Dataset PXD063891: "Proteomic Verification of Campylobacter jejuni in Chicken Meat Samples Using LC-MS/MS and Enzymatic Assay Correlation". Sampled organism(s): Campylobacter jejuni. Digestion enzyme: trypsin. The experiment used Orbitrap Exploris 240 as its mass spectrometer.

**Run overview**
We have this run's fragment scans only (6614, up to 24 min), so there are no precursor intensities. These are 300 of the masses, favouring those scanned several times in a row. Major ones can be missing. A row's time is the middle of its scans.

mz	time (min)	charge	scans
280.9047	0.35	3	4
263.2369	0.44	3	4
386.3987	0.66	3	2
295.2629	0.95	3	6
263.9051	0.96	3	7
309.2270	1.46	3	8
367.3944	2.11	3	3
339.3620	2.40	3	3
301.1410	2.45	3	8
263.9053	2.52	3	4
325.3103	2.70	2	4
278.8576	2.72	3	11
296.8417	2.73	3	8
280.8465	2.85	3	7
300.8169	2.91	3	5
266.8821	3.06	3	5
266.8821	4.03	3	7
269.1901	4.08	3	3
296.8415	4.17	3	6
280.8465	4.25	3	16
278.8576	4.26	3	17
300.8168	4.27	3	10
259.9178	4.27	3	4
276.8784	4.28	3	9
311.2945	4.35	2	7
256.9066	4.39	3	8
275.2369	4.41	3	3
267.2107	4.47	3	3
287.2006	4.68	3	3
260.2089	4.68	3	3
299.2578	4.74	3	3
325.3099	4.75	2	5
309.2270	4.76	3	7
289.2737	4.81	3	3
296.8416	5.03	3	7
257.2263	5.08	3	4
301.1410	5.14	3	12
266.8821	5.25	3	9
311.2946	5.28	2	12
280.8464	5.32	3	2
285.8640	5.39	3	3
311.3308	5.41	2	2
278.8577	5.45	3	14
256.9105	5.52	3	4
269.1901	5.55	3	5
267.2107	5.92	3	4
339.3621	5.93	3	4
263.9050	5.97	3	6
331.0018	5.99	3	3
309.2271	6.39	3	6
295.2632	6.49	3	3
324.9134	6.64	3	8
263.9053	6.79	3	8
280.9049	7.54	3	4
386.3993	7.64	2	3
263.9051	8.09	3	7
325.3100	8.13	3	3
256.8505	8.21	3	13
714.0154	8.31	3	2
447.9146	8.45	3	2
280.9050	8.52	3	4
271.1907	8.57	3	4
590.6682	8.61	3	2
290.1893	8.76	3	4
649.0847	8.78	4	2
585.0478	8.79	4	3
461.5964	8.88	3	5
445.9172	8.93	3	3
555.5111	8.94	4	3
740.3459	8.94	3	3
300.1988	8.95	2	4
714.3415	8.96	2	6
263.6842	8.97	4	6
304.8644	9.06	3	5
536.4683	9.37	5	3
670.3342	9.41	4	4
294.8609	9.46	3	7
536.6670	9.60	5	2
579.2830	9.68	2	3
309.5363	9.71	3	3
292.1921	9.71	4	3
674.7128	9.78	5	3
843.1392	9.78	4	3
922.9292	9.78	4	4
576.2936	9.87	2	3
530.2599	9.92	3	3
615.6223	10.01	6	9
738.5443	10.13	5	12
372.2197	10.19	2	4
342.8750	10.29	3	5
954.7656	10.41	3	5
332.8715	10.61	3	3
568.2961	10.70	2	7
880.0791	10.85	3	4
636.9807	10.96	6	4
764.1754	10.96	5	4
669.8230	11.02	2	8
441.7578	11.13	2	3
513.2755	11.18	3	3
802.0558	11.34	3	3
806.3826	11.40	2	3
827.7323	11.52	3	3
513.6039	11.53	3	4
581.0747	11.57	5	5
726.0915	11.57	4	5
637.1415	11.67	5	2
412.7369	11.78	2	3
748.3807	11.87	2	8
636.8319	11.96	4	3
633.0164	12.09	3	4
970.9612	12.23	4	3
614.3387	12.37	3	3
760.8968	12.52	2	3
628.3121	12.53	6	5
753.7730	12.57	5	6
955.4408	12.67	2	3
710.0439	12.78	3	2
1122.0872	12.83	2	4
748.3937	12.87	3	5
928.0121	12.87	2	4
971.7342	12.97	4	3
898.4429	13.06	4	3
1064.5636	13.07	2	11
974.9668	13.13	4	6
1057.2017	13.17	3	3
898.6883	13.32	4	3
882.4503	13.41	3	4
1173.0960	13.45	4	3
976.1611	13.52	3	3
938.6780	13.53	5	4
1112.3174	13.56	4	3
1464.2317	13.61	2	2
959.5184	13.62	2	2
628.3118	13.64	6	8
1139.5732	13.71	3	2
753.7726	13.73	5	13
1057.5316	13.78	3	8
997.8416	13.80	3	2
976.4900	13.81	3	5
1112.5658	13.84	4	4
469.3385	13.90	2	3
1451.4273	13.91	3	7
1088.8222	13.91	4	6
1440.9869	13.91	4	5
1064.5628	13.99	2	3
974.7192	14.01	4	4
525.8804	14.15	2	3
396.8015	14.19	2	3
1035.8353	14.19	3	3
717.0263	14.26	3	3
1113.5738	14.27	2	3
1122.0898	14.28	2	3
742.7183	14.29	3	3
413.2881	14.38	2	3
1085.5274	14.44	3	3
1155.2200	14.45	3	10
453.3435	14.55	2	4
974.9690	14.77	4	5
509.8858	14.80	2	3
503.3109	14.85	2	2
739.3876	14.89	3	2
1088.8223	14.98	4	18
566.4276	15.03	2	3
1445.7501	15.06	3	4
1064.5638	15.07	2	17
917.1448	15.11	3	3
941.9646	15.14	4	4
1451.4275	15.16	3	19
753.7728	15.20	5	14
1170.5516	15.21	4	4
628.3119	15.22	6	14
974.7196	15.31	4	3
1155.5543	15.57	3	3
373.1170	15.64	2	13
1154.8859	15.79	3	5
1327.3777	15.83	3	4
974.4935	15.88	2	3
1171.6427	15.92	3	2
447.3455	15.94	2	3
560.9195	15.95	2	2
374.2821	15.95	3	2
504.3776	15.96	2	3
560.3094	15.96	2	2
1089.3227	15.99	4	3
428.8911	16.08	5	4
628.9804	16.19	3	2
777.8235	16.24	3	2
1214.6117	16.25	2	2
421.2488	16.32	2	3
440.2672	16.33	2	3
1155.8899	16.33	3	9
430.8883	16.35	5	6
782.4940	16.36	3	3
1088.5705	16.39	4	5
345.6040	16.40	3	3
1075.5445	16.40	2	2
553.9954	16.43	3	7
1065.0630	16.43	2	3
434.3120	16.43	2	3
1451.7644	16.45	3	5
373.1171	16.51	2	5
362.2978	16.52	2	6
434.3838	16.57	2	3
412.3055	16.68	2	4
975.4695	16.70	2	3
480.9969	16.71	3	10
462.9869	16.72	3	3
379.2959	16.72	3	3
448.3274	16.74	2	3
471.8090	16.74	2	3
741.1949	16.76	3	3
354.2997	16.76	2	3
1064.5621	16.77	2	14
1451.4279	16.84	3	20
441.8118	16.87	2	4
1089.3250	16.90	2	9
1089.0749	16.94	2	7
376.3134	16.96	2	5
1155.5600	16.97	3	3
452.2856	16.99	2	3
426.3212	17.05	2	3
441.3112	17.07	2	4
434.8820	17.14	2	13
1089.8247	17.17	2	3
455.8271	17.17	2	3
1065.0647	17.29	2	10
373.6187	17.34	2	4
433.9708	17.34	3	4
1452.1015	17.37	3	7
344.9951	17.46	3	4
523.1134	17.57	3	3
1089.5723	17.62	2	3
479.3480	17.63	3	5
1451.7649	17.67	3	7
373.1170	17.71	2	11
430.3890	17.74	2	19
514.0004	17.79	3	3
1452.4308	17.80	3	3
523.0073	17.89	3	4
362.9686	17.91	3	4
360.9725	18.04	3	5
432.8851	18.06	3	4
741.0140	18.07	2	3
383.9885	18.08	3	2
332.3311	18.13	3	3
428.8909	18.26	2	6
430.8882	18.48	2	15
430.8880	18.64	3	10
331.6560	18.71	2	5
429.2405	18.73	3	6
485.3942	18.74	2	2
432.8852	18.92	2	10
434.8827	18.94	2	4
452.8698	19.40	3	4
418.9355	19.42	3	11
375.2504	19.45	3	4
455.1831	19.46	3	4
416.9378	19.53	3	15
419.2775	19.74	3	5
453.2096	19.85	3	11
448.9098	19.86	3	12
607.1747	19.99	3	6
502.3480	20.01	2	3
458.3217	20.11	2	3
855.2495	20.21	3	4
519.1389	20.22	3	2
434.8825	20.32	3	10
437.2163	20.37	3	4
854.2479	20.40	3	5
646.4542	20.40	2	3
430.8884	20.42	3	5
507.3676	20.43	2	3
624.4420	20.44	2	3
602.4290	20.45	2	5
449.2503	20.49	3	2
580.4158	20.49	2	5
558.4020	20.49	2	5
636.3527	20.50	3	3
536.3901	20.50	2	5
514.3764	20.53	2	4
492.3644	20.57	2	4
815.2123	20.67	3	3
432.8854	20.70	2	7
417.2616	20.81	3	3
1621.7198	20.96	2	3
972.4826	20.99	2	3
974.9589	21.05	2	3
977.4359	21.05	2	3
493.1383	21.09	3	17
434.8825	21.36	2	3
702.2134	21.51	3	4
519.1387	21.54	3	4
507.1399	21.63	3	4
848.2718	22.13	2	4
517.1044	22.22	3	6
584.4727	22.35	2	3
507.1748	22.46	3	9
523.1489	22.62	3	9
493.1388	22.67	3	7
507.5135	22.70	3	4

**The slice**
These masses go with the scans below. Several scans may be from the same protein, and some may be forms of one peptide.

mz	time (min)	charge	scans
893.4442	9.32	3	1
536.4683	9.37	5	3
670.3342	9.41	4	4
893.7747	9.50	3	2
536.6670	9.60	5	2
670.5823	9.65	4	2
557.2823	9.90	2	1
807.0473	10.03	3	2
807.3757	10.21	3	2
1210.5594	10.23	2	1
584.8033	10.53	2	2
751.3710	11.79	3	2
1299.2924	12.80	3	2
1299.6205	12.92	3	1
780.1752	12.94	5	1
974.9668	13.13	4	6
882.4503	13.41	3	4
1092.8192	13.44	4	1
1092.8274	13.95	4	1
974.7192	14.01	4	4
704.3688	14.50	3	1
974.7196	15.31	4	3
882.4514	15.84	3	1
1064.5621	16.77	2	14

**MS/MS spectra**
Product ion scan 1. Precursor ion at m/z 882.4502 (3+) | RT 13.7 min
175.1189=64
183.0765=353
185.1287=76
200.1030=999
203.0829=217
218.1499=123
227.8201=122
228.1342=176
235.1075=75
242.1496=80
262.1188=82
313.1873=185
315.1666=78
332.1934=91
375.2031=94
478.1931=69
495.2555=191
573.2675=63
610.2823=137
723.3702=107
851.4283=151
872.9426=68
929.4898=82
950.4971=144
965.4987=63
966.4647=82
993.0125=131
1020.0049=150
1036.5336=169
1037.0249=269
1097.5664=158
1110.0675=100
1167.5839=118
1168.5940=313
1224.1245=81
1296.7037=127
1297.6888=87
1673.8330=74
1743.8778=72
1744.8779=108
Putative peptide: AQLNFSGAIADNFKAFVQLDYNAK
Match confidence: 50%
Close rivals: AQINFSGAIADNFKAFVQLDYNAK (prob. 50%)
Protein: a variant or close relative of Major outer membrane protein (cmp, J9PEU1)
Explained peaks (top candidate): {"y2": 218.1499, "y3": 332.1934, "y4": 495.2555, "y5": 610.2823, "y6": 723.3702, "y7": 851.4283, "y8": 950.4971, "y9": 1097.5664, "y10": 1168.5940, "y11": 1296.7037, "y15": 1743.8778, "y18^2": 993.0125, "y19^2": 1036.5336, "y20^2": 1110.0675, "b2": 200.1030, "b3": 313.1873, "y3-NH3": 315.1666, "b2-NH3": 183.0765, "internal AI": 185.1287, "internal LN": 228.1342, "internal FS": 235.1075, "internal QL": 242.1496, "internal NF": 262.1188, "internal LNF": 375.2031, "y15 iso1": 1744.8779}

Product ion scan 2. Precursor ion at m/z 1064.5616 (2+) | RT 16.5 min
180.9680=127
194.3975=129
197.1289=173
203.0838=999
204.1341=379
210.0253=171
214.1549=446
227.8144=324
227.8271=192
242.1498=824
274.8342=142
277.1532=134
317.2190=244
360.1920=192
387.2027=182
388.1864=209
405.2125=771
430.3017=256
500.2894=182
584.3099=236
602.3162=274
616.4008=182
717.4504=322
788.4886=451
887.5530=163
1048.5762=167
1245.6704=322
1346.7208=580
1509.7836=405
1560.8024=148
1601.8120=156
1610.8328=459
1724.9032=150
Putative peptide: QLYLTYTDENVATSVILGK
Match confidence: 45%
Close rivals: QLYLTYTNEDVATSVILGK (prob. 45%)
Protein: Major outer membrane protein (cmp, J9PEU1), if the peptide is right
Explained peaks (top candidate): {"y2": 204.1341, "y3": 317.2190, "y4": 430.3017, "y6": 616.4008, "y7": 717.4504, "y8": 788.4886, "y9": 887.5530, "y12": 1245.6704, "y13": 1346.7208, "y14": 1509.7836, "y15": 1610.8328, "b2": 242.1498, "b3": 405.2125, "b3-H2O": 387.2027, "b3-NH3": 388.1864, "b4-H2O": 500.2894, "b5-NH3": 602.3162, "a2": 214.1549, "internal LY": 277.1532}

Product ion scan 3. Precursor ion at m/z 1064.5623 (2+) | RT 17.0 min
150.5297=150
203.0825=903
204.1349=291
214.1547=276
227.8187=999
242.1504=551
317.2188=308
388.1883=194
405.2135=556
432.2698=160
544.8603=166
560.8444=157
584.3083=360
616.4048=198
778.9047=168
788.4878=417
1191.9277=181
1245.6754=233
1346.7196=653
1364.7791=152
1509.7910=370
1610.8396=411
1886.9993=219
Putative peptide: QLYLTYTDENVATSVILGK
Match confidence: 55%
Close rivals: QLYLTYTNEDVATSVILGK (prob. 35%)
Protein: Major outer membrane protein (cmp, J9PEU1), if the peptide is right
Explained peaks (top candidate): {"y2": 204.1349, "y3": 317.2188, "y6": 616.4048, "y8": 788.4878, "y12": 1245.6754, "y13": 1346.7196, "y14": 1509.7910, "y15": 1610.8396, "y17": 1886.9993, "b2": 242.1504, "b3": 405.2135, "b3-NH3": 388.1883, "a2": 214.1547}

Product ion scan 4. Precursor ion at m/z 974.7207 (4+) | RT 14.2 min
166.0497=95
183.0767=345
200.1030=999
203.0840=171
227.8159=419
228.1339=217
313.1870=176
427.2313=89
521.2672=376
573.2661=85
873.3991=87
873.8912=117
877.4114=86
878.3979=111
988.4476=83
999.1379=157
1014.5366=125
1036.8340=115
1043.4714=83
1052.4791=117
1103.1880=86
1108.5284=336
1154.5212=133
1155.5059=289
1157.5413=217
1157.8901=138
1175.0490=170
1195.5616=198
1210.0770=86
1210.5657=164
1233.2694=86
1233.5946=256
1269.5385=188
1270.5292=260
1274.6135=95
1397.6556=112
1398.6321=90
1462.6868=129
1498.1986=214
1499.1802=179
Putative peptide: AQLNFSGAIADNFKAFVQLDYNAKDGGYGANNGSTTR
Match confidence: 90%
Protein: a variant or close relative of Major outer membrane protein (cmp, J9PEU1)
Explained peaks: {"y5": 521.2672, "y9": 877.4114, "y12": 1154.5212, "y13": 1269.5385, "y14": 1397.6556, "y17^2": 873.3991, "y23^2": 1210.0770, "b2": 200.1030, "b3": 313.1870, "b4": 427.2313, "b2-NH3": 183.0767}

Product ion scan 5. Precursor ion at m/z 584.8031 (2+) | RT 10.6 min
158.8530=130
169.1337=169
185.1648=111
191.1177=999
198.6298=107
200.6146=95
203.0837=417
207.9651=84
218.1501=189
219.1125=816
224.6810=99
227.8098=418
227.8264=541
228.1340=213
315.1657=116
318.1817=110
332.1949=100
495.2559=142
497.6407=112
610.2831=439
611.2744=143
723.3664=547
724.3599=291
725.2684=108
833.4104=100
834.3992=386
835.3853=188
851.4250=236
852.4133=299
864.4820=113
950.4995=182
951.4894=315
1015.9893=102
Putative peptide: AFVQLDYNAK
Match confidence: 99%
Protein: a variant or close relative of Major outer membrane protein (cmp, J9PEU1)
Explained peaks: {"y2": 218.1501, "y3": 332.1949, "y4": 495.2559, "y5": 610.2831, "y6": 723.3664, "y7": 851.4250, "y8": 950.4995, "b2": 219.1125, "b3": 318.1817, "y3-NH3": 315.1657, "y7-H2O": 833.4104, "y7-NH3": 834.3992, "a2": 191.1177, "internal VQ": 228.1340}

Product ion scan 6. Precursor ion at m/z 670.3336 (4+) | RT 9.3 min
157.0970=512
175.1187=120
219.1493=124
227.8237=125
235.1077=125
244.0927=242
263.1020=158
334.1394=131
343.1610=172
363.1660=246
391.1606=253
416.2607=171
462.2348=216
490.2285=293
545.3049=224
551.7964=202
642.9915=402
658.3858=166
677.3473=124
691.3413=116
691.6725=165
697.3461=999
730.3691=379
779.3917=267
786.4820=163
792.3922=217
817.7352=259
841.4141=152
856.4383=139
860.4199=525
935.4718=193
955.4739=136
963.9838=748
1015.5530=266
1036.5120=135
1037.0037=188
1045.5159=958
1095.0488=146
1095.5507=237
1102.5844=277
Putative peptide: VGADFVYGGTKTENHSGGDKLEAVAR
Match confidence: 99%
Protein: a variant or close relative of Major outer membrane protein (cmp, J9PEU1)
Explained peaks: {"y1": 175.1187, "y4": 416.2607, "y5": 545.3049, "y6": 658.3858, "y7": 786.4820, "y10": 1015.5530, "y11": 1102.5844, "y11^2": 551.7964, "y13^2": 677.3473, "y15^2": 792.3922, "y16^2": 856.4383, "y18^2": 935.4718, "y19^2": 963.9838, "y19^3": 642.9915, "y20^2": 1045.5159, "y20^3": 697.3461, "y21^2": 1095.0488, "y21^3": 730.3691, "y22^3": 779.3917, "y23^3": 817.7352, "y24^3": 841.4141, "y25^3": 860.4199, "b2": 157.0970, "b4": 343.1610, "b5": 490.2285, "b11": 1095.5507, "y19-NH3^2": 955.4739, "y20-H2O^2": 1036.5120, "y20-NH3^2": 1037.0037, "a5": 462.2348, "internal DF-CO": 235.1077, "internal EN": 244.0927, "internal DF": 263.1020, "internal ADF": 334.1394, "internal GADF": 391.1606}

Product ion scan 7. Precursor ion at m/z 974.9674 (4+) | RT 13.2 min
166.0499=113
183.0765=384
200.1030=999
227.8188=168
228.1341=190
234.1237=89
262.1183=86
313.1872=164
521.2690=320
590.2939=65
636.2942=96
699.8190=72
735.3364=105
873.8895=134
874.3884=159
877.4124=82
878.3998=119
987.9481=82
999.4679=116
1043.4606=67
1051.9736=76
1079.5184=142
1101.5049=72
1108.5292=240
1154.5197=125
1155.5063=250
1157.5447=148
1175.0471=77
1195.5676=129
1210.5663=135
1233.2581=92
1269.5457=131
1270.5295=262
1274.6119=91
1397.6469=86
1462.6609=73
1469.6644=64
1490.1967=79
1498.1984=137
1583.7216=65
Compared with scan 4, the neutral mass is about 0.99 Da heavier. The peaks in common include that scan's b2, b3 and y5. Shifted by that mass, divided by the ion's charge: scan 4's y9 to 878.3998, y12 to 1155.5063, y13 to 1270.5295, y17^2 to 873.8895, y23^2 to 1210.5663.
Putative peptide: AQLNFSGAIADNFKAFVQLDYNAKDGGYGANN[Deamidated]GSTTR
Match confidence: 98%
Protein: a variant or close relative of Major outer membrane protein (cmp, J9PEU1)
Explained peaks: {"y5": 521.2690, "y6": 636.2942, "y9": 878.3998, "y12": 1155.5063, "y13": 1270.5295, "y14^2": 699.8190, "y15": 1469.6644, "y15^2": 735.3364, "y16": 1583.7216, "y17^2": 873.8895, "y19^2": 987.9481, "y20^2": 1051.9736, "y21^2": 1101.5049, "y22^2": 1175.0471, "y23^2": 1210.5663, "y24^2": 1274.6119, "y27^2": 1462.6609, "y28^2": 1498.1984, "y31^3": 1079.5184, "y32^3": 1108.5292, "y33^3": 1157.5447, "y34^3": 1195.5676, "y35^3": 1233.2581, "b2": 200.1030, "b3": 313.1872, "y20-NH3^2": 1043.4606, "b2-NH3": 183.0765, "internal LN": 228.1341, "internal NF-CO": 234.1237, "internal NF": 262.1183, "y17^2 iso1": 874.3884}

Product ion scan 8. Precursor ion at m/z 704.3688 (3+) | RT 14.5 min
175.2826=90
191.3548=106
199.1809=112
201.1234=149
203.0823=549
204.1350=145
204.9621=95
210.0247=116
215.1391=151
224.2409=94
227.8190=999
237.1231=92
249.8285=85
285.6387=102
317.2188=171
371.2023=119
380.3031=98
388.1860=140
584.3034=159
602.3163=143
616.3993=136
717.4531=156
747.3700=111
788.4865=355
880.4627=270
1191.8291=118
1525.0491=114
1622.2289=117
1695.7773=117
Putative peptide: [Gln->pyro-Glu]-QLYLTYTNEDVATSVILGK
Match confidence: 90%
Protein: a variant or close relative of Major outer membrane protein (cmp, J9PEU1)
Explained peaks: {"y2": 204.1350, "y3": 317.2188, "y6": 616.3993, "y7": 717.4531, "y8": 788.4865, "b3": 388.1860, "b5": 602.3163, "b5-H2O": 584.3034, "b6-H2O": 747.3700}

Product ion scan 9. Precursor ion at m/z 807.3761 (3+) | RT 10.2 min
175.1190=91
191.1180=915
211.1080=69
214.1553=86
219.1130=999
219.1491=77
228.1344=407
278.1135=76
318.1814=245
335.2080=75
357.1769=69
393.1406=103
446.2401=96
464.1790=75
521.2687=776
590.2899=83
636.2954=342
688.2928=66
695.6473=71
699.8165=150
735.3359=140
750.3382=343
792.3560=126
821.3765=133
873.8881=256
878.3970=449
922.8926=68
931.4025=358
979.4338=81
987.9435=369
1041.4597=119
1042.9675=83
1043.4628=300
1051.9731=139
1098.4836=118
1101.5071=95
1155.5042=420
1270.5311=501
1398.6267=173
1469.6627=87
Relative to scan 7, this peptide measures about 1476.73 Da lighter. Shared peaks include scan 7's y13, y14^2, y15, y15^2, y17^2, y19^2, y20^2 and y21^2.
Putative peptide: AFVQLDYNAKDGGYGANN[Deamidated]GSTTR
Match confidence: 99%
Protein: a variant or close relative of Major outer membrane protein (cmp, J9PEU1)
Explained peaks: {"y1": 175.1190, "y5": 521.2687, "y6": 636.2954, "y7": 750.3382, "y8": 821.3765, "y9": 878.3970, "y10": 1041.4597, "y11": 1098.4836, "y12": 1155.5042, "y13": 1270.5311, "y14": 1398.6267, "y14^2": 699.8165, "y15": 1469.6627, "y15^2": 735.3359, "y16^2": 792.3560, "y17^2": 873.8881, "y18^2": 931.4025, "y19^2": 987.9435, "y20^2": 1051.9731, "y21^2": 1101.5071, "b2": 219.1130, "b3": 318.1814, "b4": 446.2401, "y18-NH3^2": 922.8926, "y19-NH3^2": 979.4338, "y20-H2O^2": 1042.9675, "y20-NH3^2": 1043.4628, "a2": 191.1180, "internal VQ": 228.1344, "internal YN": 278.1135, "internal QLD": 357.1769, "internal DYN": 393.1406, "internal DYNA": 464.1790}

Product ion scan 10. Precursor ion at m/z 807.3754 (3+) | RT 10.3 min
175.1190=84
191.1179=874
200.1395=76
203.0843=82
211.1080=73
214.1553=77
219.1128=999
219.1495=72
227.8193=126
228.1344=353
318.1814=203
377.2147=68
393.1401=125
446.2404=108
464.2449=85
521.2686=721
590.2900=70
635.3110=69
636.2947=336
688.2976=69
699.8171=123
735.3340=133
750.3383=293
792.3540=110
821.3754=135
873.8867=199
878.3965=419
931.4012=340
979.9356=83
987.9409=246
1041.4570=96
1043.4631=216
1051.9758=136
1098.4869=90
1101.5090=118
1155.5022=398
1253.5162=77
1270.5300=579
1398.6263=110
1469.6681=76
Same precursor as scan 9 and at about the same time. The peaks in common include that scan's y15, y15^2, y16^2, y17^2, y18^2, y19^2, y20^2 and y21^2.
Putative peptide: AFVQLDYNAKDGGYGANN[Deamidated]GSTTR
Match confidence: 98%
Protein: a variant or close relative of Major outer membrane protein (cmp, J9PEU1)
Explained peaks: {"y1": 175.1190, "y3": 377.2147, "y4": 464.2449, "y5": 521.2686, "y6": 636.2947, "y7": 750.3383, "y8": 821.3754, "y9": 878.3965, "y10": 1041.4570, "y11": 1098.4869, "y12": 1155.5022, "y13": 1270.5300, "y14": 1398.6263, "y14^2": 699.8171, "y15": 1469.6681, "y15^2": 735.3340, "y16^2": 792.3540, "y17^2": 873.8867, "y18^2": 931.4012, "y19^2": 987.9409, "y20^2": 1051.9758, "y21^2": 1101.5090, "b2": 219.1128, "b3": 318.1814, "b4": 446.2404, "y20-NH3^2": 1043.4631, "a2": 191.1179, "internal AK": 200.1395, "internal VQ": 228.1344, "internal DYN": 393.1401}

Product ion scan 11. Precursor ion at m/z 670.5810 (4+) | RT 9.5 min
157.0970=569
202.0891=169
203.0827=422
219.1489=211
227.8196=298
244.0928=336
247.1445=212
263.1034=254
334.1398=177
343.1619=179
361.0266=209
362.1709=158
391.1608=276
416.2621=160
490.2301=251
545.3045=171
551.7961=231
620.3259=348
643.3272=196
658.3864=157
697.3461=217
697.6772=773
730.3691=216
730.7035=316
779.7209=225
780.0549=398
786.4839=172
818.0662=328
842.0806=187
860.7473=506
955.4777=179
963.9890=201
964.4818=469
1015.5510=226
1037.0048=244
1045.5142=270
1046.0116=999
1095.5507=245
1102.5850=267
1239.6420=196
Compared with scan 6, the neutral mass is about 0.99 Da heavier. The peaks in common include that scan's b11, y4, y5, y6, y7, y10, y11 and y11^2. Moved by the same mass, divided by the ion's charge: that scan's y19^2 to 964.4818, y19^3 to 643.3272, y20^2 to 1046.0116, y20^3 to 697.6772, y21^3 to 730.7035.
Putative peptide: VGADFVYGGTKTEN[Deamidated]HSGGDKLEAVAR
Match confidence: 75%
Protein: a variant or close relative of Major outer membrane protein (cmp, J9PEU1), if the peptide is right
Explained peaks: {"y4": 416.2621, "y5": 545.3045, "y6": 658.3864, "y7": 786.4839, "y10": 1015.5510, "y11": 1102.5850, "y11^2": 551.7961, "y12": 1239.6420, "y12^2": 620.3259, "y19^2": 964.4818, "y19^3": 643.3272, "y20^2": 1046.0116, "y20^3": 697.6772, "y21^3": 730.7035, "y22^3": 779.7209, "y23^3": 818.0662, "y25^3": 860.7473, "b2": 157.0970, "b4": 343.1619, "b5": 490.2301, "b11": 1095.5507, "y19-H2O^2": 955.4777, "y20-H2O^2": 1037.0048, "internal FV-CO": 219.1489, "internal GAD": 244.0928, "internal FV": 247.1445, "internal DF": 263.1034, "internal ADF": 334.1398, "internal DFV": 362.1709, "internal GADF": 391.1608, "y22^3 iso1": 780.0549}

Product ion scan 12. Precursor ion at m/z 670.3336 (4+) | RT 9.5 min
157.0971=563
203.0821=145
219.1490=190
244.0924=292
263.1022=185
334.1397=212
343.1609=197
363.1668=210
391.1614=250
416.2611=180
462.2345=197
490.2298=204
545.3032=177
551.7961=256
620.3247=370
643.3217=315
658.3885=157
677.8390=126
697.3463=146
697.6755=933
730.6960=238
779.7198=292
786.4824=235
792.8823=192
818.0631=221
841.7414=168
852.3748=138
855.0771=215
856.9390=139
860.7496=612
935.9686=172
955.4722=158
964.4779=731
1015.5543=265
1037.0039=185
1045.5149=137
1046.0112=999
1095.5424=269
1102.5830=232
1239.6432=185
The same precursor as scan 6 and at about the same time. Shared peaks include scan 6's y5, y6, y7, y10, y11, y11^2, y20^2 and y20^3.
Putative peptide: VGADFVYGGTKTENHSGGDKLEAVAR
Match confidence: 90%
Protein: a variant or close relative of Major outer membrane protein (cmp, J9PEU1)
Explained peaks: {"y4": 416.2611, "y5": 545.3032, "y6": 658.3885, "y7": 786.4824, "y10": 1015.5543, "y11": 1102.5830, "y11^2": 551.7961, "y12": 1239.6432, "y12^2": 620.3247, "y20^2": 1045.5149, "y20^3": 697.3463, "b2": 157.0971, "b4": 343.1609, "b5": 490.2298, "b11": 1095.5424, "y19-NH3^2": 955.4722, "y20-NH3^2": 1037.0039, "a5": 462.2345, "internal GAD": 244.0924, "internal ADF": 334.1397, "internal GADF": 391.1614}

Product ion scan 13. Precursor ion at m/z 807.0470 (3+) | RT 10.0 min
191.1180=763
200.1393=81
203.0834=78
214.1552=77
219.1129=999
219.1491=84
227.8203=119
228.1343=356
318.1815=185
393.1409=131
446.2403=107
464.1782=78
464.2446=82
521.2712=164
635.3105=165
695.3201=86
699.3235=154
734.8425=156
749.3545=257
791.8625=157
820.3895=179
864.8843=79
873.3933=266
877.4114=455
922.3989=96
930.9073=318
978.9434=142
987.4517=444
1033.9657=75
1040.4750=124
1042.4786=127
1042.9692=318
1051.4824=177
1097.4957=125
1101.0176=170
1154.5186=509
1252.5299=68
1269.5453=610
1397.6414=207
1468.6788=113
Against scan 10, the neutral mass is about 0.99 Da lighter. The peaks in common include that scan's b2, b3, b4, y4 and y5. Shifted by that mass: that scan's y6 to 635.3105, y7 to 749.3545, y8 to 820.3895, y9 to 877.4114, y10 to 1040.4750.
Putative peptide: AFVQLDYNAKDGGYGANNGSTTR
Match confidence: 99%
Protein: a variant or close relative of Major outer membrane protein (cmp, J9PEU1)
Explained peaks: {"y4": 464.2446, "y5": 521.2712, "y6": 635.3105, "y7": 749.3545, "y8": 820.3895, "y9": 877.4114, "y10": 1040.4750, "y11": 1097.4957, "y12": 1154.5186, "y13": 1269.5453, "y14": 1397.6414, "y14^2": 699.3235, "y15": 1468.6788, "y15^2": 734.8425, "y16^2": 791.8625, "y17^2": 873.3933, "y18^2": 930.9073, "y19^2": 987.4517, "y20^2": 1051.4824, "y21^2": 1101.0176, "b2": 219.1129, "b3": 318.1815, "b4": 446.2403, "y13-NH3": 1252.5299, "y17-NH3^2": 864.8843, "y18-NH3^2": 922.3989, "y19-NH3^2": 978.9434, "y20-H2O^2": 1042.4786, "y20-NH3^2": 1042.9692, "a2": 191.1180, "internal AK": 200.1393, "internal VQ": 228.1343, "internal DYN": 393.1409, "internal DYNA": 464.1782}

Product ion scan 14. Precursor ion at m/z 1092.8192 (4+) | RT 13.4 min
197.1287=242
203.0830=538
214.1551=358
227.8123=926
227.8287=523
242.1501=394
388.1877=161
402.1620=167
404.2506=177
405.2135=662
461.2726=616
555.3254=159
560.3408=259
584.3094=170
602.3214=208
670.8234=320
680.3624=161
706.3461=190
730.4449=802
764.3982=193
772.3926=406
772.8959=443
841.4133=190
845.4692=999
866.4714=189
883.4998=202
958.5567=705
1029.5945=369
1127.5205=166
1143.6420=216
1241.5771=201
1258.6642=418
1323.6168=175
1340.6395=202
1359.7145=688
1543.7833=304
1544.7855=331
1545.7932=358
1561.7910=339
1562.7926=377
Putative peptide: QLYLTYTNEDVATSVIAGRQQLNTIWSDNTIDGLVGTGIK
Match confidence: 25%
Close rivals: QLYLTYTDENVATSVILGKQQLNTIWTDN[Deamidated]AIDGLVGTGIK with an M+1 precursor (prob. 15%); QLYLTYTDENVATSVILGKQQLN[Deamidated]TIWTDNAIDGLVGTGIK with an M+1 precursor (prob. 10%)
Explained peaks (top candidate): {"b2": 242.1501, "b3": 405.2135, "b10": 1241.5771, "b11": 1340.6395, "b3-NH3": 388.1877, "b5-NH3": 602.3214, "b6-H2O": 764.3982, "b11-NH3": 1323.6168, "a2": 214.1551}

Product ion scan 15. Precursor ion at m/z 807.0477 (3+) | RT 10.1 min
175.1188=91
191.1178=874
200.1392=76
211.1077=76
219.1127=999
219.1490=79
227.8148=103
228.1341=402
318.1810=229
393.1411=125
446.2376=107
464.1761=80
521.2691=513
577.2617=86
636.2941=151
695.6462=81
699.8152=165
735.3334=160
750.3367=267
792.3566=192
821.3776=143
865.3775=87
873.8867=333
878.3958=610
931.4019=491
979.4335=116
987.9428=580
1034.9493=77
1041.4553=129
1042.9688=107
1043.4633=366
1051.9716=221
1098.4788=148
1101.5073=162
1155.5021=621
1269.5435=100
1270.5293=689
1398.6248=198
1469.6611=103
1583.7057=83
The same precursor as scan 13 and at about the same time. The peaks in common include that scan's b2, b3, b4, y5 and y13.
Putative peptide: AFVQLDYNAKDGGYGANNGSTTR
Match confidence: 90%
Protein: a variant or close relative of Major outer membrane protein (cmp, J9PEU1)
Explained peaks: {"y1": 175.1188, "y5": 521.2691, "y13": 1269.5435, "b2": 219.1127, "b3": 318.1810, "b4": 446.2376, "y20-NH3^2": 1042.9688, "a2": 191.1178, "internal DYN": 393.1411, "internal DYNA": 464.1761}

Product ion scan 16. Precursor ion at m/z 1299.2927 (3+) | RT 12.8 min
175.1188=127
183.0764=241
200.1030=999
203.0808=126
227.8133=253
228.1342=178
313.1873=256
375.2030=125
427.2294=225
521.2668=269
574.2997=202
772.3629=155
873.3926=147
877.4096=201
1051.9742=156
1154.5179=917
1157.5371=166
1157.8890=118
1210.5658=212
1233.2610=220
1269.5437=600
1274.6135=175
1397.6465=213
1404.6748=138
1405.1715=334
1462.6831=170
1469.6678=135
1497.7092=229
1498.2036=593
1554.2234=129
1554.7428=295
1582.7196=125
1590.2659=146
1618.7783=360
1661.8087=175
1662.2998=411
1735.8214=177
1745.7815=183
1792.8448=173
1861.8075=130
The same neutral mass as scan 4, at another charge. Recurring here: that scan's b3, b4, y5, y9, y12, y13, y14 and y17^2.
Putative peptide: AQLNFSGAIADNFKAFVQLDYNAKDGGYGANNGSTTR
Match confidence: 90%
Protein: a variant or close relative of Major outer membrane protein (cmp, J9PEU1)
Explained peaks: {"y1": 175.1188, "y5": 521.2668, "y9": 877.4096, "y12": 1154.5179, "y13": 1269.5437, "y14": 1397.6465, "y16": 1582.7196, "y17": 1745.7815, "y17^2": 873.3926, "y26^2": 1404.6748, "y28^2": 1497.7092, "b2": 200.1030, "b3": 313.1873, "b4": 427.2294, "b5": 574.2997, "b2-NH3": 183.0764, "b8-NH3": 772.3629, "internal LN": 228.1342, "internal LNF": 375.2030, "y26^2 iso1": 1405.1715, "y28^2 iso1": 1498.2036}

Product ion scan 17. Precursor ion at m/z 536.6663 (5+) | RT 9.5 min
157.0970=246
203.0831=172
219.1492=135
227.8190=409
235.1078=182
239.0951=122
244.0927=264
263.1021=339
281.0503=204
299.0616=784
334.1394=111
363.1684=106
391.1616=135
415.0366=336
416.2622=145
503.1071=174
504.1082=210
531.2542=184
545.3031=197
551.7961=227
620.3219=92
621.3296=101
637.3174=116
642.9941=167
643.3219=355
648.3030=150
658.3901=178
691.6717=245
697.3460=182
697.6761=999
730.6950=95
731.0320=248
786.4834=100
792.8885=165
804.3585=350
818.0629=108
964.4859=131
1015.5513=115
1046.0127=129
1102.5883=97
Against scan 6, this peptide measures about 0.99 Da heavier. Recurring here: that scan's b2, y4, y5, y6, y7, y10, y11 and y11^2. Shifted by that mass, divided by the ion's charge: that scan's y15^2 to 792.8885, y19^2 to 964.4859, y19^3 to 643.3219, y20^2 to 1046.0127, y20^3 to 697.6761.
Putative peptide: VGADFVYGGTKTEN[Deamidated]HSGGDKLEAVAR
Match confidence: 95%
Protein: a variant or close relative of Major outer membrane protein (cmp, J9PEU1)
Explained peaks: {"y4": 416.2622, "y5": 545.3031, "y6": 658.3901, "y7": 786.4834, "y10": 1015.5513, "y11": 1102.5883, "y11^2": 551.7961, "y12^2": 620.3219, "y15^2": 792.8885, "y19^2": 964.4859, "y19^3": 643.3219, "y20^2": 1046.0127, "y20^3": 697.6761, "y21^3": 730.6950, "y23^3": 818.0629, "b2": 157.0970, "internal GAD": 244.0927, "internal ADF": 334.1394, "internal GADF": 391.1616}

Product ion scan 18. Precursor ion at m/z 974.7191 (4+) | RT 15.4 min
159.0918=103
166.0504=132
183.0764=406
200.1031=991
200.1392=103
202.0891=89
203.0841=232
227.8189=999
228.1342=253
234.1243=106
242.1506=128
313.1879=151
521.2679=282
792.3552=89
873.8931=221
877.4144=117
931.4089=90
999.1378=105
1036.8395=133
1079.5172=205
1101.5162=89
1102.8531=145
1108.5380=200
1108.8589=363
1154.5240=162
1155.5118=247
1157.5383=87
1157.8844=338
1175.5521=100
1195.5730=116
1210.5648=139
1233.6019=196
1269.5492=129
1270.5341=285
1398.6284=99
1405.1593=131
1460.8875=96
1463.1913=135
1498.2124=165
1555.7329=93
Same precursor as scan 4. The peaks in common include scan 4's b2, b3, y5, y9, y12 and y13.
Putative peptide: AQLNFSGAIADNFKAFVQLDYNAKDGGYGANNGSTTR
Match confidence: 60%
Protein: a variant or close relative of Major outer membrane protein (cmp, J9PEU1), if the peptide is right
Explained peaks: {"y5": 521.2679, "y9": 877.4144, "y12": 1154.5240, "y13": 1269.5492, "b2": 200.1031, "b3": 313.1879, "b2-NH3": 183.0764, "internal GAI": 242.1506}

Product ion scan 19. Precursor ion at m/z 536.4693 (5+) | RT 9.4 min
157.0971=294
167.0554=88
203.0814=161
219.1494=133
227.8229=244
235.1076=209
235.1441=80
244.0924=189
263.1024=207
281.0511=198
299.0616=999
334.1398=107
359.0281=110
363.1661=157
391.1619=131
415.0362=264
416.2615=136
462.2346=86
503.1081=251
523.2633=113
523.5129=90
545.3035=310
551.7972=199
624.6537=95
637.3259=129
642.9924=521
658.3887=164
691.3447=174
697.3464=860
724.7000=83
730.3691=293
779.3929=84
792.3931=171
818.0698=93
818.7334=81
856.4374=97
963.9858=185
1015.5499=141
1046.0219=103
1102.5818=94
The same neutral mass as scan 6, at another charge and at about the same time. The peaks in common include scan 6's y11^2, y15^2, y16^2, y19^2, y19^3, y20^3, y21^3 and y22^3.
Putative peptide: VGADFVYGGTKTENHSGGDKLEAVAR
Match confidence: 90%
Protein: a variant or close relative of Major outer membrane protein (cmp, J9PEU1)
Explained peaks: {"y4": 416.2615, "y5": 545.3035, "y6": 658.3887, "y10": 1015.5499, "y11": 1102.5818, "y11^2": 551.7972, "y15^2": 792.3931, "y16^2": 856.4374, "y19^2": 963.9858, "y19^3": 642.9924, "y20^3": 697.3464, "y21^3": 730.3691, "y22^3": 779.3929, "b2": 157.0971, "internal DF-CO": 235.1076, "internal EN": 244.0924, "internal DF": 263.1024, "internal ADF": 334.1398, "internal GADF": 391.1619}

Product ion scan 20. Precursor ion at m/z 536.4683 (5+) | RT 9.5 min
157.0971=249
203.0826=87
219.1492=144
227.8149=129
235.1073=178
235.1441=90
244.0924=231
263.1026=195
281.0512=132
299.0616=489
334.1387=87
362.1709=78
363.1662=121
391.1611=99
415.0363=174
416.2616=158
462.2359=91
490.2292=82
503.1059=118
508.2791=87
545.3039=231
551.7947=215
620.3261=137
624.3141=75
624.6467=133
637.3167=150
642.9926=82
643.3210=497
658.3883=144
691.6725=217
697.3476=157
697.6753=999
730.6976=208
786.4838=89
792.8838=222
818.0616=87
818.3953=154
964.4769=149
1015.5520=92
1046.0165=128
The same neutral mass as scan 6, in a different charge state and at about the same time. The peaks in common include that scan's y4, y5, y6, y7, y10, y11^2, y19^3 and y20^3.
Putative peptide: VGADFVYGGTKTENHSGGDKLEAVAR
Match confidence: 90%
Protein: a variant or close relative of Major outer membrane protein (cmp, J9PEU1)
Explained peaks: {"y4": 416.2616, "y5": 545.3039, "y6": 658.3883, "y7": 786.4838, "y10": 1015.5520, "y10^2": 508.2791, "y11^2": 551.7947, "y12^2": 620.3261, "y19^3": 642.9926, "y20^3": 697.3476, "b2": 157.0971, "b5": 490.2292, "a5": 462.2359, "internal GAD": 244.0924, "internal ADF": 334.1387, "internal DFV": 362.1709, "internal GADF": 391.1611}

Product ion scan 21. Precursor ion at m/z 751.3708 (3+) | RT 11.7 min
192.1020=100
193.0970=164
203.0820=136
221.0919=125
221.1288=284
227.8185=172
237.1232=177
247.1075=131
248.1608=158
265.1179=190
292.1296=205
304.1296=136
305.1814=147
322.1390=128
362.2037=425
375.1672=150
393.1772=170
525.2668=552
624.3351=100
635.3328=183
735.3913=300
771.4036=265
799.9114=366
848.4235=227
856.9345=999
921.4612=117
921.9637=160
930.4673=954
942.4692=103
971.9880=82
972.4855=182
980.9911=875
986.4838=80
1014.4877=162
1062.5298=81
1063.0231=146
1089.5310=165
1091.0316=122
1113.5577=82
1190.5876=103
Putative peptide: AGYTFNETVRVGADFVYGGTK
Match confidence: 99%
Protein: a variant or close relative of Major outer membrane protein (cmp, J9PEU1)
Explained peaks: {"y2": 248.1608, "y3": 305.1814, "y4": 362.2037, "y5": 525.2668, "y6": 624.3351, "y7": 771.4036, "y10": 1014.4877, "y11": 1113.5577, "y12^2": 635.3328, "y14^2": 735.3913, "y15^2": 799.9114, "y16^2": 856.9345, "y17^2": 930.4673, "y18^2": 980.9911, "y19^2": 1062.5298, "y20^2": 1091.0316, "b3": 292.1296, "b4": 393.1772, "y16-NH3^2": 848.4235, "y17-H2O^2": 921.4612, "y18-H2O^2": 971.9880, "y18-NH3^2": 972.4855, "b4-H2O": 375.1672, "internal GY-CO": 193.0970, "internal GY": 221.0919, "internal YT-CO": 237.1232, "internal YT-H2O": 247.1075, "internal YT": 265.1179, "internal GYT-H2O": 304.1296, "internal GYT": 322.1390, "y17-H2O^2 iso1": 921.9637, "y19^2 iso1": 1063.0231}

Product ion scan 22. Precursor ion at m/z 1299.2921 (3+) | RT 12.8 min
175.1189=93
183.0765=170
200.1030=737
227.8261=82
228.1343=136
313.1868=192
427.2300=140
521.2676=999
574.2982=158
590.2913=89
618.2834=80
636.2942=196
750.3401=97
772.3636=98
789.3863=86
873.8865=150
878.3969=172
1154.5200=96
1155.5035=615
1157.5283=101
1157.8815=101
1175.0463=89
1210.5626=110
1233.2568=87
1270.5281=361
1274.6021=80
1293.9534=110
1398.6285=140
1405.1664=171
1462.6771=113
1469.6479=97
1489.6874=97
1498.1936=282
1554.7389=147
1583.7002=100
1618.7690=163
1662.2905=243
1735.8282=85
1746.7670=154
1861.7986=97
Same neutral mass as scan 4, at another charge. Recurring here: that scan's b2, b3, b4, y5 and y12.
Putative peptide: AQLNFSGAIADNFKAFVQLDYNAKDGGYGANNGSTTR
Match confidence: 60%
Protein: a variant or close relative of Major outer membrane protein (cmp, J9PEU1), if the peptide is right
Explained peaks: {"y1": 175.1189, "y5": 521.2676, "y12": 1154.5200, "b2": 200.1030, "b3": 313.1868, "b4": 427.2300, "b5": 574.2982, "b8": 789.3863, "y6-NH3": 618.2834, "b2-NH3": 183.0765, "b8-NH3": 772.3636}

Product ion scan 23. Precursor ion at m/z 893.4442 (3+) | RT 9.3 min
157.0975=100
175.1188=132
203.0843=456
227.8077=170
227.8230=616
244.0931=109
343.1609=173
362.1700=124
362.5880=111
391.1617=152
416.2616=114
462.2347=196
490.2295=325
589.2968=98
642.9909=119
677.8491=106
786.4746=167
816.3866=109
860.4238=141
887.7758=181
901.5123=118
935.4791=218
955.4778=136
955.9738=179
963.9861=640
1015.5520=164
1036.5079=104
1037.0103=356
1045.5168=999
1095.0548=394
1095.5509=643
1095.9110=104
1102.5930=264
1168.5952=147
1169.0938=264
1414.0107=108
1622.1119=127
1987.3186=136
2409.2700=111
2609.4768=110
Same neutral mass as scan 19, at another charge and at about the same time. The peaks in common include that scan's b2, y4, y10, y11 and y19^2.
Putative peptide: VGADFVYGGTKTENHSGGDKLEAVAR
Match confidence: 99%
Protein: a variant or close relative of Major outer membrane protein (cmp, J9PEU1)
Explained peaks: {"y1": 175.1188, "y4": 416.2616, "y7": 786.4746, "y8": 901.5123, "y10": 1015.5520, "y11": 1102.5930, "y18^2": 935.4791, "y19^2": 963.9861, "y20^2": 1045.5168, "y21^2": 1095.0548, "y22^2": 1168.5952, "y25^3": 860.4238, "b2": 157.0975, "b4": 343.1609, "b5": 490.2295, "b6": 589.2968, "b11": 1095.5509, "y19-NH3^2": 955.4778, "y20-H2O^2": 1036.5079, "y20-NH3^2": 1037.0103, "a5": 462.2347, "precursor-NH3^3": 887.7758, "internal EN": 244.0931, "internal DFV": 362.1700, "internal GADF": 391.1617, "y19-NH3^2 iso1": 955.9738, "y22^2 iso1": 1169.0938}

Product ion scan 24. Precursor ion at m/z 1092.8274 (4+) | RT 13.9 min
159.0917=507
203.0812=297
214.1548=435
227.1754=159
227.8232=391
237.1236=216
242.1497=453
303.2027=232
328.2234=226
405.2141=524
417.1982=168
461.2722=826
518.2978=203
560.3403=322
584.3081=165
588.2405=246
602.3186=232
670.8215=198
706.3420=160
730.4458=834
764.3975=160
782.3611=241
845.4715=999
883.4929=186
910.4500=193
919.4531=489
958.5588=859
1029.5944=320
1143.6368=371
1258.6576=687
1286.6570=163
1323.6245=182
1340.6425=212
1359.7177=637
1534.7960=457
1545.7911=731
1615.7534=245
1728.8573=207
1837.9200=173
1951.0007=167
Putative peptide: QLYLTYTDENVATSVILGKQQLNTIWTDNAIDGLVGTGIK with an M+2 precursor
Match confidence: 45%
Protein: a variant or close relative of Major outer membrane protein (cmp, J9PEU1), if the peptide is right
Explained peaks: {"b2": 242.1497, "b3": 405.2141, "b4": 518.2978, "b11": 1340.6425, "b5-NH3": 602.3186, "b6-H2O": 764.3975, "b11-NH3": 1323.6245, "a2": 214.1548, "imm(W)": 159.0917}

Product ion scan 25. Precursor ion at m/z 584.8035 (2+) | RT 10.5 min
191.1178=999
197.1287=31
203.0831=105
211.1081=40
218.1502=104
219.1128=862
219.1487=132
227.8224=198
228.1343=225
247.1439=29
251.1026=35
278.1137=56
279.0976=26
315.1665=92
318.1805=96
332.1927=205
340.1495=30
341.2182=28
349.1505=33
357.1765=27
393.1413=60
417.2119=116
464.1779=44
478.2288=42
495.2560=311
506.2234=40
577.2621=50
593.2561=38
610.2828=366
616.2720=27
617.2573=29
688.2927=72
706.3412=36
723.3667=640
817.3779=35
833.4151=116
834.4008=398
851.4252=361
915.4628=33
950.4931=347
The same precursor as scan 5 and at about the same time. Shared peaks include that scan's b3, y2, y3, y4, y5, y6, y7 and y8.
Putative peptide: AFVQLDYNAK
Match confidence: 99%
Protein: a variant or close relative of Major outer membrane protein (cmp, J9PEU1)
Explained peaks: {"y2": 218.1502, "y3": 332.1927, "y4": 495.2560, "y5": 610.2828, "y6": 723.3667, "y7": 851.4252, "y8": 950.4931, "b2": 219.1128, "b3": 318.1805, "y3-NH3": 315.1665, "y4-NH3": 478.2288, "y5-NH3": 593.2561, "y6-NH3": 706.3412, "y7-H2O": 833.4151, "y7-NH3": 834.4008, "y7-H2O^2": 417.2119, "a2": 191.1178, "internal FV-CO": 219.1487, "internal VQ": 228.1343, "internal FV": 247.1439, "internal DY-CO": 251.1026, "internal YN": 278.1137, "internal DY": 279.0976, "internal VQL": 341.2182, "internal YNA": 349.1505, "internal QLD": 357.1765, "internal DYN": 393.1413, "internal DYNA": 464.1779, "internal LDYN": 506.2234}

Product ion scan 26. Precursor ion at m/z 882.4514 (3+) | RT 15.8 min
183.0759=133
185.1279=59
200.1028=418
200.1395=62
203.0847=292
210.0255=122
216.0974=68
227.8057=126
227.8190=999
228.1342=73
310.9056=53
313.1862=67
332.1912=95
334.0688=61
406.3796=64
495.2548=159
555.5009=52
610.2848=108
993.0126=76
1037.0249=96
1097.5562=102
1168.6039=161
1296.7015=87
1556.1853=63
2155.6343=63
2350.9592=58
Putative peptide: AQLNFSGAIADNFKAFVQLDYNAK
Match confidence: 45%
Close rivals: AQINFSGAIADNFKAFVQLDYNAK (prob. 45%)
Protein: a variant or close relative of Major outer membrane protein (cmp, J9PEU1)
Explained peaks (top candidate): {"y3": 332.1912, "y4": 495.2548, "y5": 610.2848, "y9": 1097.5562, "y10": 1168.6039, "y11": 1296.7015, "y18^2": 993.0126, "b2": 200.1028, "b3": 313.1862, "y2-H2O": 200.1395, "b2-NH3": 183.0759, "internal SGA": 216.0974}

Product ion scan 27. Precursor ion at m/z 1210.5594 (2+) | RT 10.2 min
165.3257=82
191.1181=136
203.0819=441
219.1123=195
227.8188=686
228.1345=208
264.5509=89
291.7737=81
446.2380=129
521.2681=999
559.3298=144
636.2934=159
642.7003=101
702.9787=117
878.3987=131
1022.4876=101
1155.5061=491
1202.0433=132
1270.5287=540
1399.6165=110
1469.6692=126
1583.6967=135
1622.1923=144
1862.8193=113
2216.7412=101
The same neutral mass as scan 10, at another charge and at about the same time. Recurring here: that scan's b2, b4, y5, y6, y9, y12, y13 and y15.
Putative peptide: AFVQLDYNAKDGGYGANN[Deamidated]GSTTR
Match confidence: 99%
Protein: a variant or close relative of Major outer membrane protein (cmp, J9PEU1)
Explained peaks: {"y5": 521.2681, "y6": 636.2934, "y9": 878.3987, "y12": 1155.5061, "y13": 1270.5287, "y15": 1469.6692, "y16": 1583.6967, "b2": 219.1123, "b4": 446.2380, "b5": 559.3298, "b9": 1022.4876, "a2": 191.1181, "precursor-NH3^2": 1202.0433, "internal VQ": 228.1345}

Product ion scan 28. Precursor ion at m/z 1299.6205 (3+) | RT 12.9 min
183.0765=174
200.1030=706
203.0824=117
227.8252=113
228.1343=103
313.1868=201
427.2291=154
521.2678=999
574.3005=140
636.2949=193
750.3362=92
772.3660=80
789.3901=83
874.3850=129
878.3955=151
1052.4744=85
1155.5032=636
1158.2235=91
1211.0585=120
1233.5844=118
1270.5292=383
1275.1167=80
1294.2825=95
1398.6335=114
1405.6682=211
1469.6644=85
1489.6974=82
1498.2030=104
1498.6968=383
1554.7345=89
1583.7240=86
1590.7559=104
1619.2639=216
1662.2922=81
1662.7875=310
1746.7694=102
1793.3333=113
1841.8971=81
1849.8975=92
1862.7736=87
Same neutral mass as scan 7, at another charge and at about the same time. The peaks in common include scan 7's b3, y5, y6, y9, y12, y13, y15 and y28^2.
Putative peptide: AQLNFSGAIADNFKAFVQLDYNAKDGGYGANN[Deamidated]GSTTR
Match confidence: 90%
Protein: a variant or close relative of Major outer membrane protein (cmp, J9PEU1)
Explained peaks: {"y5": 521.2678, "y6": 636.2949, "y7": 750.3362, "y9": 878.3955, "y12": 1155.5032, "y13": 1270.5292, "y14": 1398.6335, "y15": 1469.6644, "y17": 1746.7694, "y28^2": 1498.2030, "y29^2": 1554.7345, "y32^2": 1662.2922, "b2": 200.1030, "b3": 313.1868, "b4": 427.2291, "b5": 574.3005, "b8": 789.3901, "b2-NH3": 183.0765, "b8-NH3": 772.3660, "internal LN": 228.1343, "y32^2 iso1": 1662.7875}

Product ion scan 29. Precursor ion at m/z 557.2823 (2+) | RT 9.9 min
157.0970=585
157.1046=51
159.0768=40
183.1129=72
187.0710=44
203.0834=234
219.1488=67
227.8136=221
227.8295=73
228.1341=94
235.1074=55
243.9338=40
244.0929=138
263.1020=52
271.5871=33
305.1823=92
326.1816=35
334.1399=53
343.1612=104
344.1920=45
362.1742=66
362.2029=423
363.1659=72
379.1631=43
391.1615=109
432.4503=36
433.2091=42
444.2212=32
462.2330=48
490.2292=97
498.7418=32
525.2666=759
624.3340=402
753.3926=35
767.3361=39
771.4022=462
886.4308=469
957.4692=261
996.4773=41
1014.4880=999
Against scan 21, this peptide measures about 1138.54 Da lighter. Shared peaks include that scan's y3, y4, y5, y6, y7 and y10.
Putative peptide: VGADFVYGGTK
Match confidence: 99%
Protein: a variant or close relative of Major outer membrane protein (cmp, J9PEU1)
Explained peaks: {"y3": 305.1823, "y4": 362.2029, "y5": 525.2666, "y6": 624.3340, "y7": 771.4022, "y8": 886.4308, "y9": 957.4692, "y10": 1014.4880, "b2": 157.0970, "b3": 228.1341, "b4": 343.1612, "b5": 490.2292, "y4-H2O": 344.1920, "y7-H2O": 753.3926, "y10-H2O": 996.4773, "y10-H2O^2": 498.7418, "a5": 462.2330, "internal GT": 159.0768, "internal AD": 187.0710, "internal DF-CO": 235.1074, "internal GAD": 244.0929, "internal DF": 263.1020, "internal ADF": 334.1399, "internal YGGT": 379.1631, "internal GADF": 391.1615, "internal ADFV": 433.2091}

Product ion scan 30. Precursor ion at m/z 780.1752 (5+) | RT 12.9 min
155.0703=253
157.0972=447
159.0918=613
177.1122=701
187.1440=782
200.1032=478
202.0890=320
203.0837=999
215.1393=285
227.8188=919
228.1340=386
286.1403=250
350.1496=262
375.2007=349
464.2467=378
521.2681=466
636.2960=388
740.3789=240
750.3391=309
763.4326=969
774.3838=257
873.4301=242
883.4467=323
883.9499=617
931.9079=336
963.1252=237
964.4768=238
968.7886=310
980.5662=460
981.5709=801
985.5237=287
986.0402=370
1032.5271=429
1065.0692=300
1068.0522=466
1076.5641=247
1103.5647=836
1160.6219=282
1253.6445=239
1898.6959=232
Same neutral mass as scan 28, in a different charge state and at about the same time. Recurring here: that scan's b2, y5, y6 and y7.
Putative peptide: AQLNFSGAIADNFKAFVQLDYNAKDGGYGANN[Deamidated]GSTTR
Match confidence: 60%
Protein: a variant or close relative of Major outer membrane protein (cmp, J9PEU1), if the peptide is right
Explained peaks: {"y4": 464.2467, "y5": 521.2681, "y6": 636.2960, "y7": 750.3391, "b2": 200.1032}

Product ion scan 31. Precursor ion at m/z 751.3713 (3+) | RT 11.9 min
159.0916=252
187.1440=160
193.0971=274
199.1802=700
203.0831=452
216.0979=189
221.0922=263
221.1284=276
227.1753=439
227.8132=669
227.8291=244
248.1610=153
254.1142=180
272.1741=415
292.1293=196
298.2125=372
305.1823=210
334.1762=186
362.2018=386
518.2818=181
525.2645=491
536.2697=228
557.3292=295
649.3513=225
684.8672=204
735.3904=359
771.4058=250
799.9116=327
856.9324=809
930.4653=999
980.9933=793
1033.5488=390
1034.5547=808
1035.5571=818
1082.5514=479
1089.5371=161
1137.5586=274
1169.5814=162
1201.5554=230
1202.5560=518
Same precursor as scan 21 and at about the same time. Shared peaks include scan 21's y4, y5, y7, y14^2, y15^2, y16^2, y17^2 and y18^2.
Putative peptide: AGYTFNETVRVGADFVYGGTK
Match confidence: 99%
Protein: a variant or close relative of Major outer membrane protein (cmp, J9PEU1)
Explained peaks: {"y2": 248.1610, "y3": 305.1823, "y4": 362.2018, "y5": 525.2645, "y7": 771.4058, "y13^2": 684.8672, "y14^2": 735.3904, "y15^2": 799.9116, "y16^2": 856.9324, "y17^2": 930.4653, "y18^2": 980.9933, "b3": 292.1293, "internal GGT": 216.0979}

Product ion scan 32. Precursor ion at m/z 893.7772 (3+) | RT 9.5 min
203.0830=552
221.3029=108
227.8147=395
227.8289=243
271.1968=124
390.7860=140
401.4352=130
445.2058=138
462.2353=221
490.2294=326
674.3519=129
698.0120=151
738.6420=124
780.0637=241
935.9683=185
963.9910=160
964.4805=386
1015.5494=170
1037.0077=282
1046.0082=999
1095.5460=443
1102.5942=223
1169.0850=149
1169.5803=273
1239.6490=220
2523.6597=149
The same neutral mass as scan 17, in a different charge state and at about the same time. Recurring here: scan 17's y10, y11, y19^2 and y20^2.
Putative peptide: VGADFVYGGTKTEN[Deamidated]HSGGDKLEAVAR
Match confidence: 90%
Protein: a variant or close relative of Major outer membrane protein (cmp, J9PEU1)
Explained peaks: {"y10": 1015.5494, "y11": 1102.5942, "y12": 1239.6490, "y18^2": 935.9683, "y19^2": 964.4805, "y20^2": 1046.0082, "y22^2": 1169.0850, "b5": 490.2294, "b11": 1095.5460, "y20-H2O^2": 1037.0077, "a5": 462.2353, "y22^2 iso1": 1169.5803}

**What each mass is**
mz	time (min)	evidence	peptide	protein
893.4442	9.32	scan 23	VGADFVYGGTKTENHSGGDKLEAVAR	a variant or close relative of cmp
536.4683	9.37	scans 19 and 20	VGADFVYGGTKTENHSGGDKLEAVAR	a variant or close relative of cmp
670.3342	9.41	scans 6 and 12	VGADFVYGGTKTENHSGGDKLEAVAR	a variant or close relative of cmp
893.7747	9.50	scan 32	VGADFVYGGTKTEN[Deamidated]HSGGDKLEAVAR	a variant or close relative of cmp
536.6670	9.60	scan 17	VGADFVYGGTKTEN[Deamidated]HSGGDKLEAVAR	a variant or close relative of cmp
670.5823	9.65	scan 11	VGADFVYGGTKTEN[Deamidated]HSGGDKLEAVAR (uncertain)	a variant or close relative of cmp, if the peptide is right
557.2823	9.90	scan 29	VGADFVYGGTK	a variant or close relative of cmp
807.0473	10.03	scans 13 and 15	AFVQLDYNAKDGGYGANNGSTTR	a variant or close relative of cmp
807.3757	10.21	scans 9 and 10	AFVQLDYNAKDGGYGANN[Deamidated]GSTTR	a variant or close relative of cmp
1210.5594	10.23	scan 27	AFVQLDYNAKDGGYGANN[Deamidated]GSTTR	a variant or close relative of cmp
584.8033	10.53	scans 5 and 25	AFVQLDYNAK	a variant or close relative of cmp
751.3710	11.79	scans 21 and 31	AGYTFNETVRVGADFVYGGTK	a variant or close relative of cmp
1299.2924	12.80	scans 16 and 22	AQLNFSGAIADNFKAFVQLDYNAKDGGYGANNGSTTR	a variant or close relative of cmp
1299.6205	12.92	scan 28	AQLNFSGAIADNFKAFVQLDYNAKDGGYGANN[Deamidated]GSTTR	a variant or close relative of cmp
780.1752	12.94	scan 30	AQLNFSGAIADNFKAFVQLDYNAKDGGYGANN[Deamidated]GSTTR (uncertain)	a variant or close relative of cmp, if the peptide is right
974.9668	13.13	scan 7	AQLNFSGAIADNFKAFVQLDYNAKDGGYGANN[Deamidated]GSTTR	a variant or close relative of cmp
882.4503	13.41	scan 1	AQLNFSGAIADNFKAFVQLDYNAK (I or L uncertain)	a variant or close relative of cmp
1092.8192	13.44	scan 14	QLYLTYTNEDVATSVIAGRQQLNTIWSDNTIDGLVGTGIK (only a guess)	-
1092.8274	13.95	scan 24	QLYLTYTDENVATSVILGKQQLNTIWTDNAIDGLVGTGIK with an M+2 precursor (only a guess)	a variant or close relative of cmp, if the peptide is right
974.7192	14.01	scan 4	AQLNFSGAIADNFKAFVQLDYNAKDGGYGANNGSTTR	a variant or close relative of cmp
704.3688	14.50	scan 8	[Gln->pyro-Glu]-QLYLTYTNEDVATSVILGK	a variant or close relative of cmp
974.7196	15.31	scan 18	AQLNFSGAIADNFKAFVQLDYNAKDGGYGANNGSTTR (uncertain)	a variant or close relative of cmp, if the peptide is right
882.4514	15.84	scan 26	AQLNFSGAIADNFKAFVQLDYNAK (I or L uncertain)	a variant or close relative of cmp
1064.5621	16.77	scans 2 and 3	QLYLTYTDENVATSVILGK (uncertain)	cmp, if the peptide is right

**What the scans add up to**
- Scans 1, 4, 5, 6, 7, 8, 9, 10, 12, 13, 15, 16, 17, 19, 20, 21, 23, 25, 26, 27, 28, 29, 31 and 32: 8 peptides of Major outer membrane protein (cmp, J9PEU1) or of its close relatives. Scans 2, 3, 11, 18, 22, 24 and 30 may belong here too.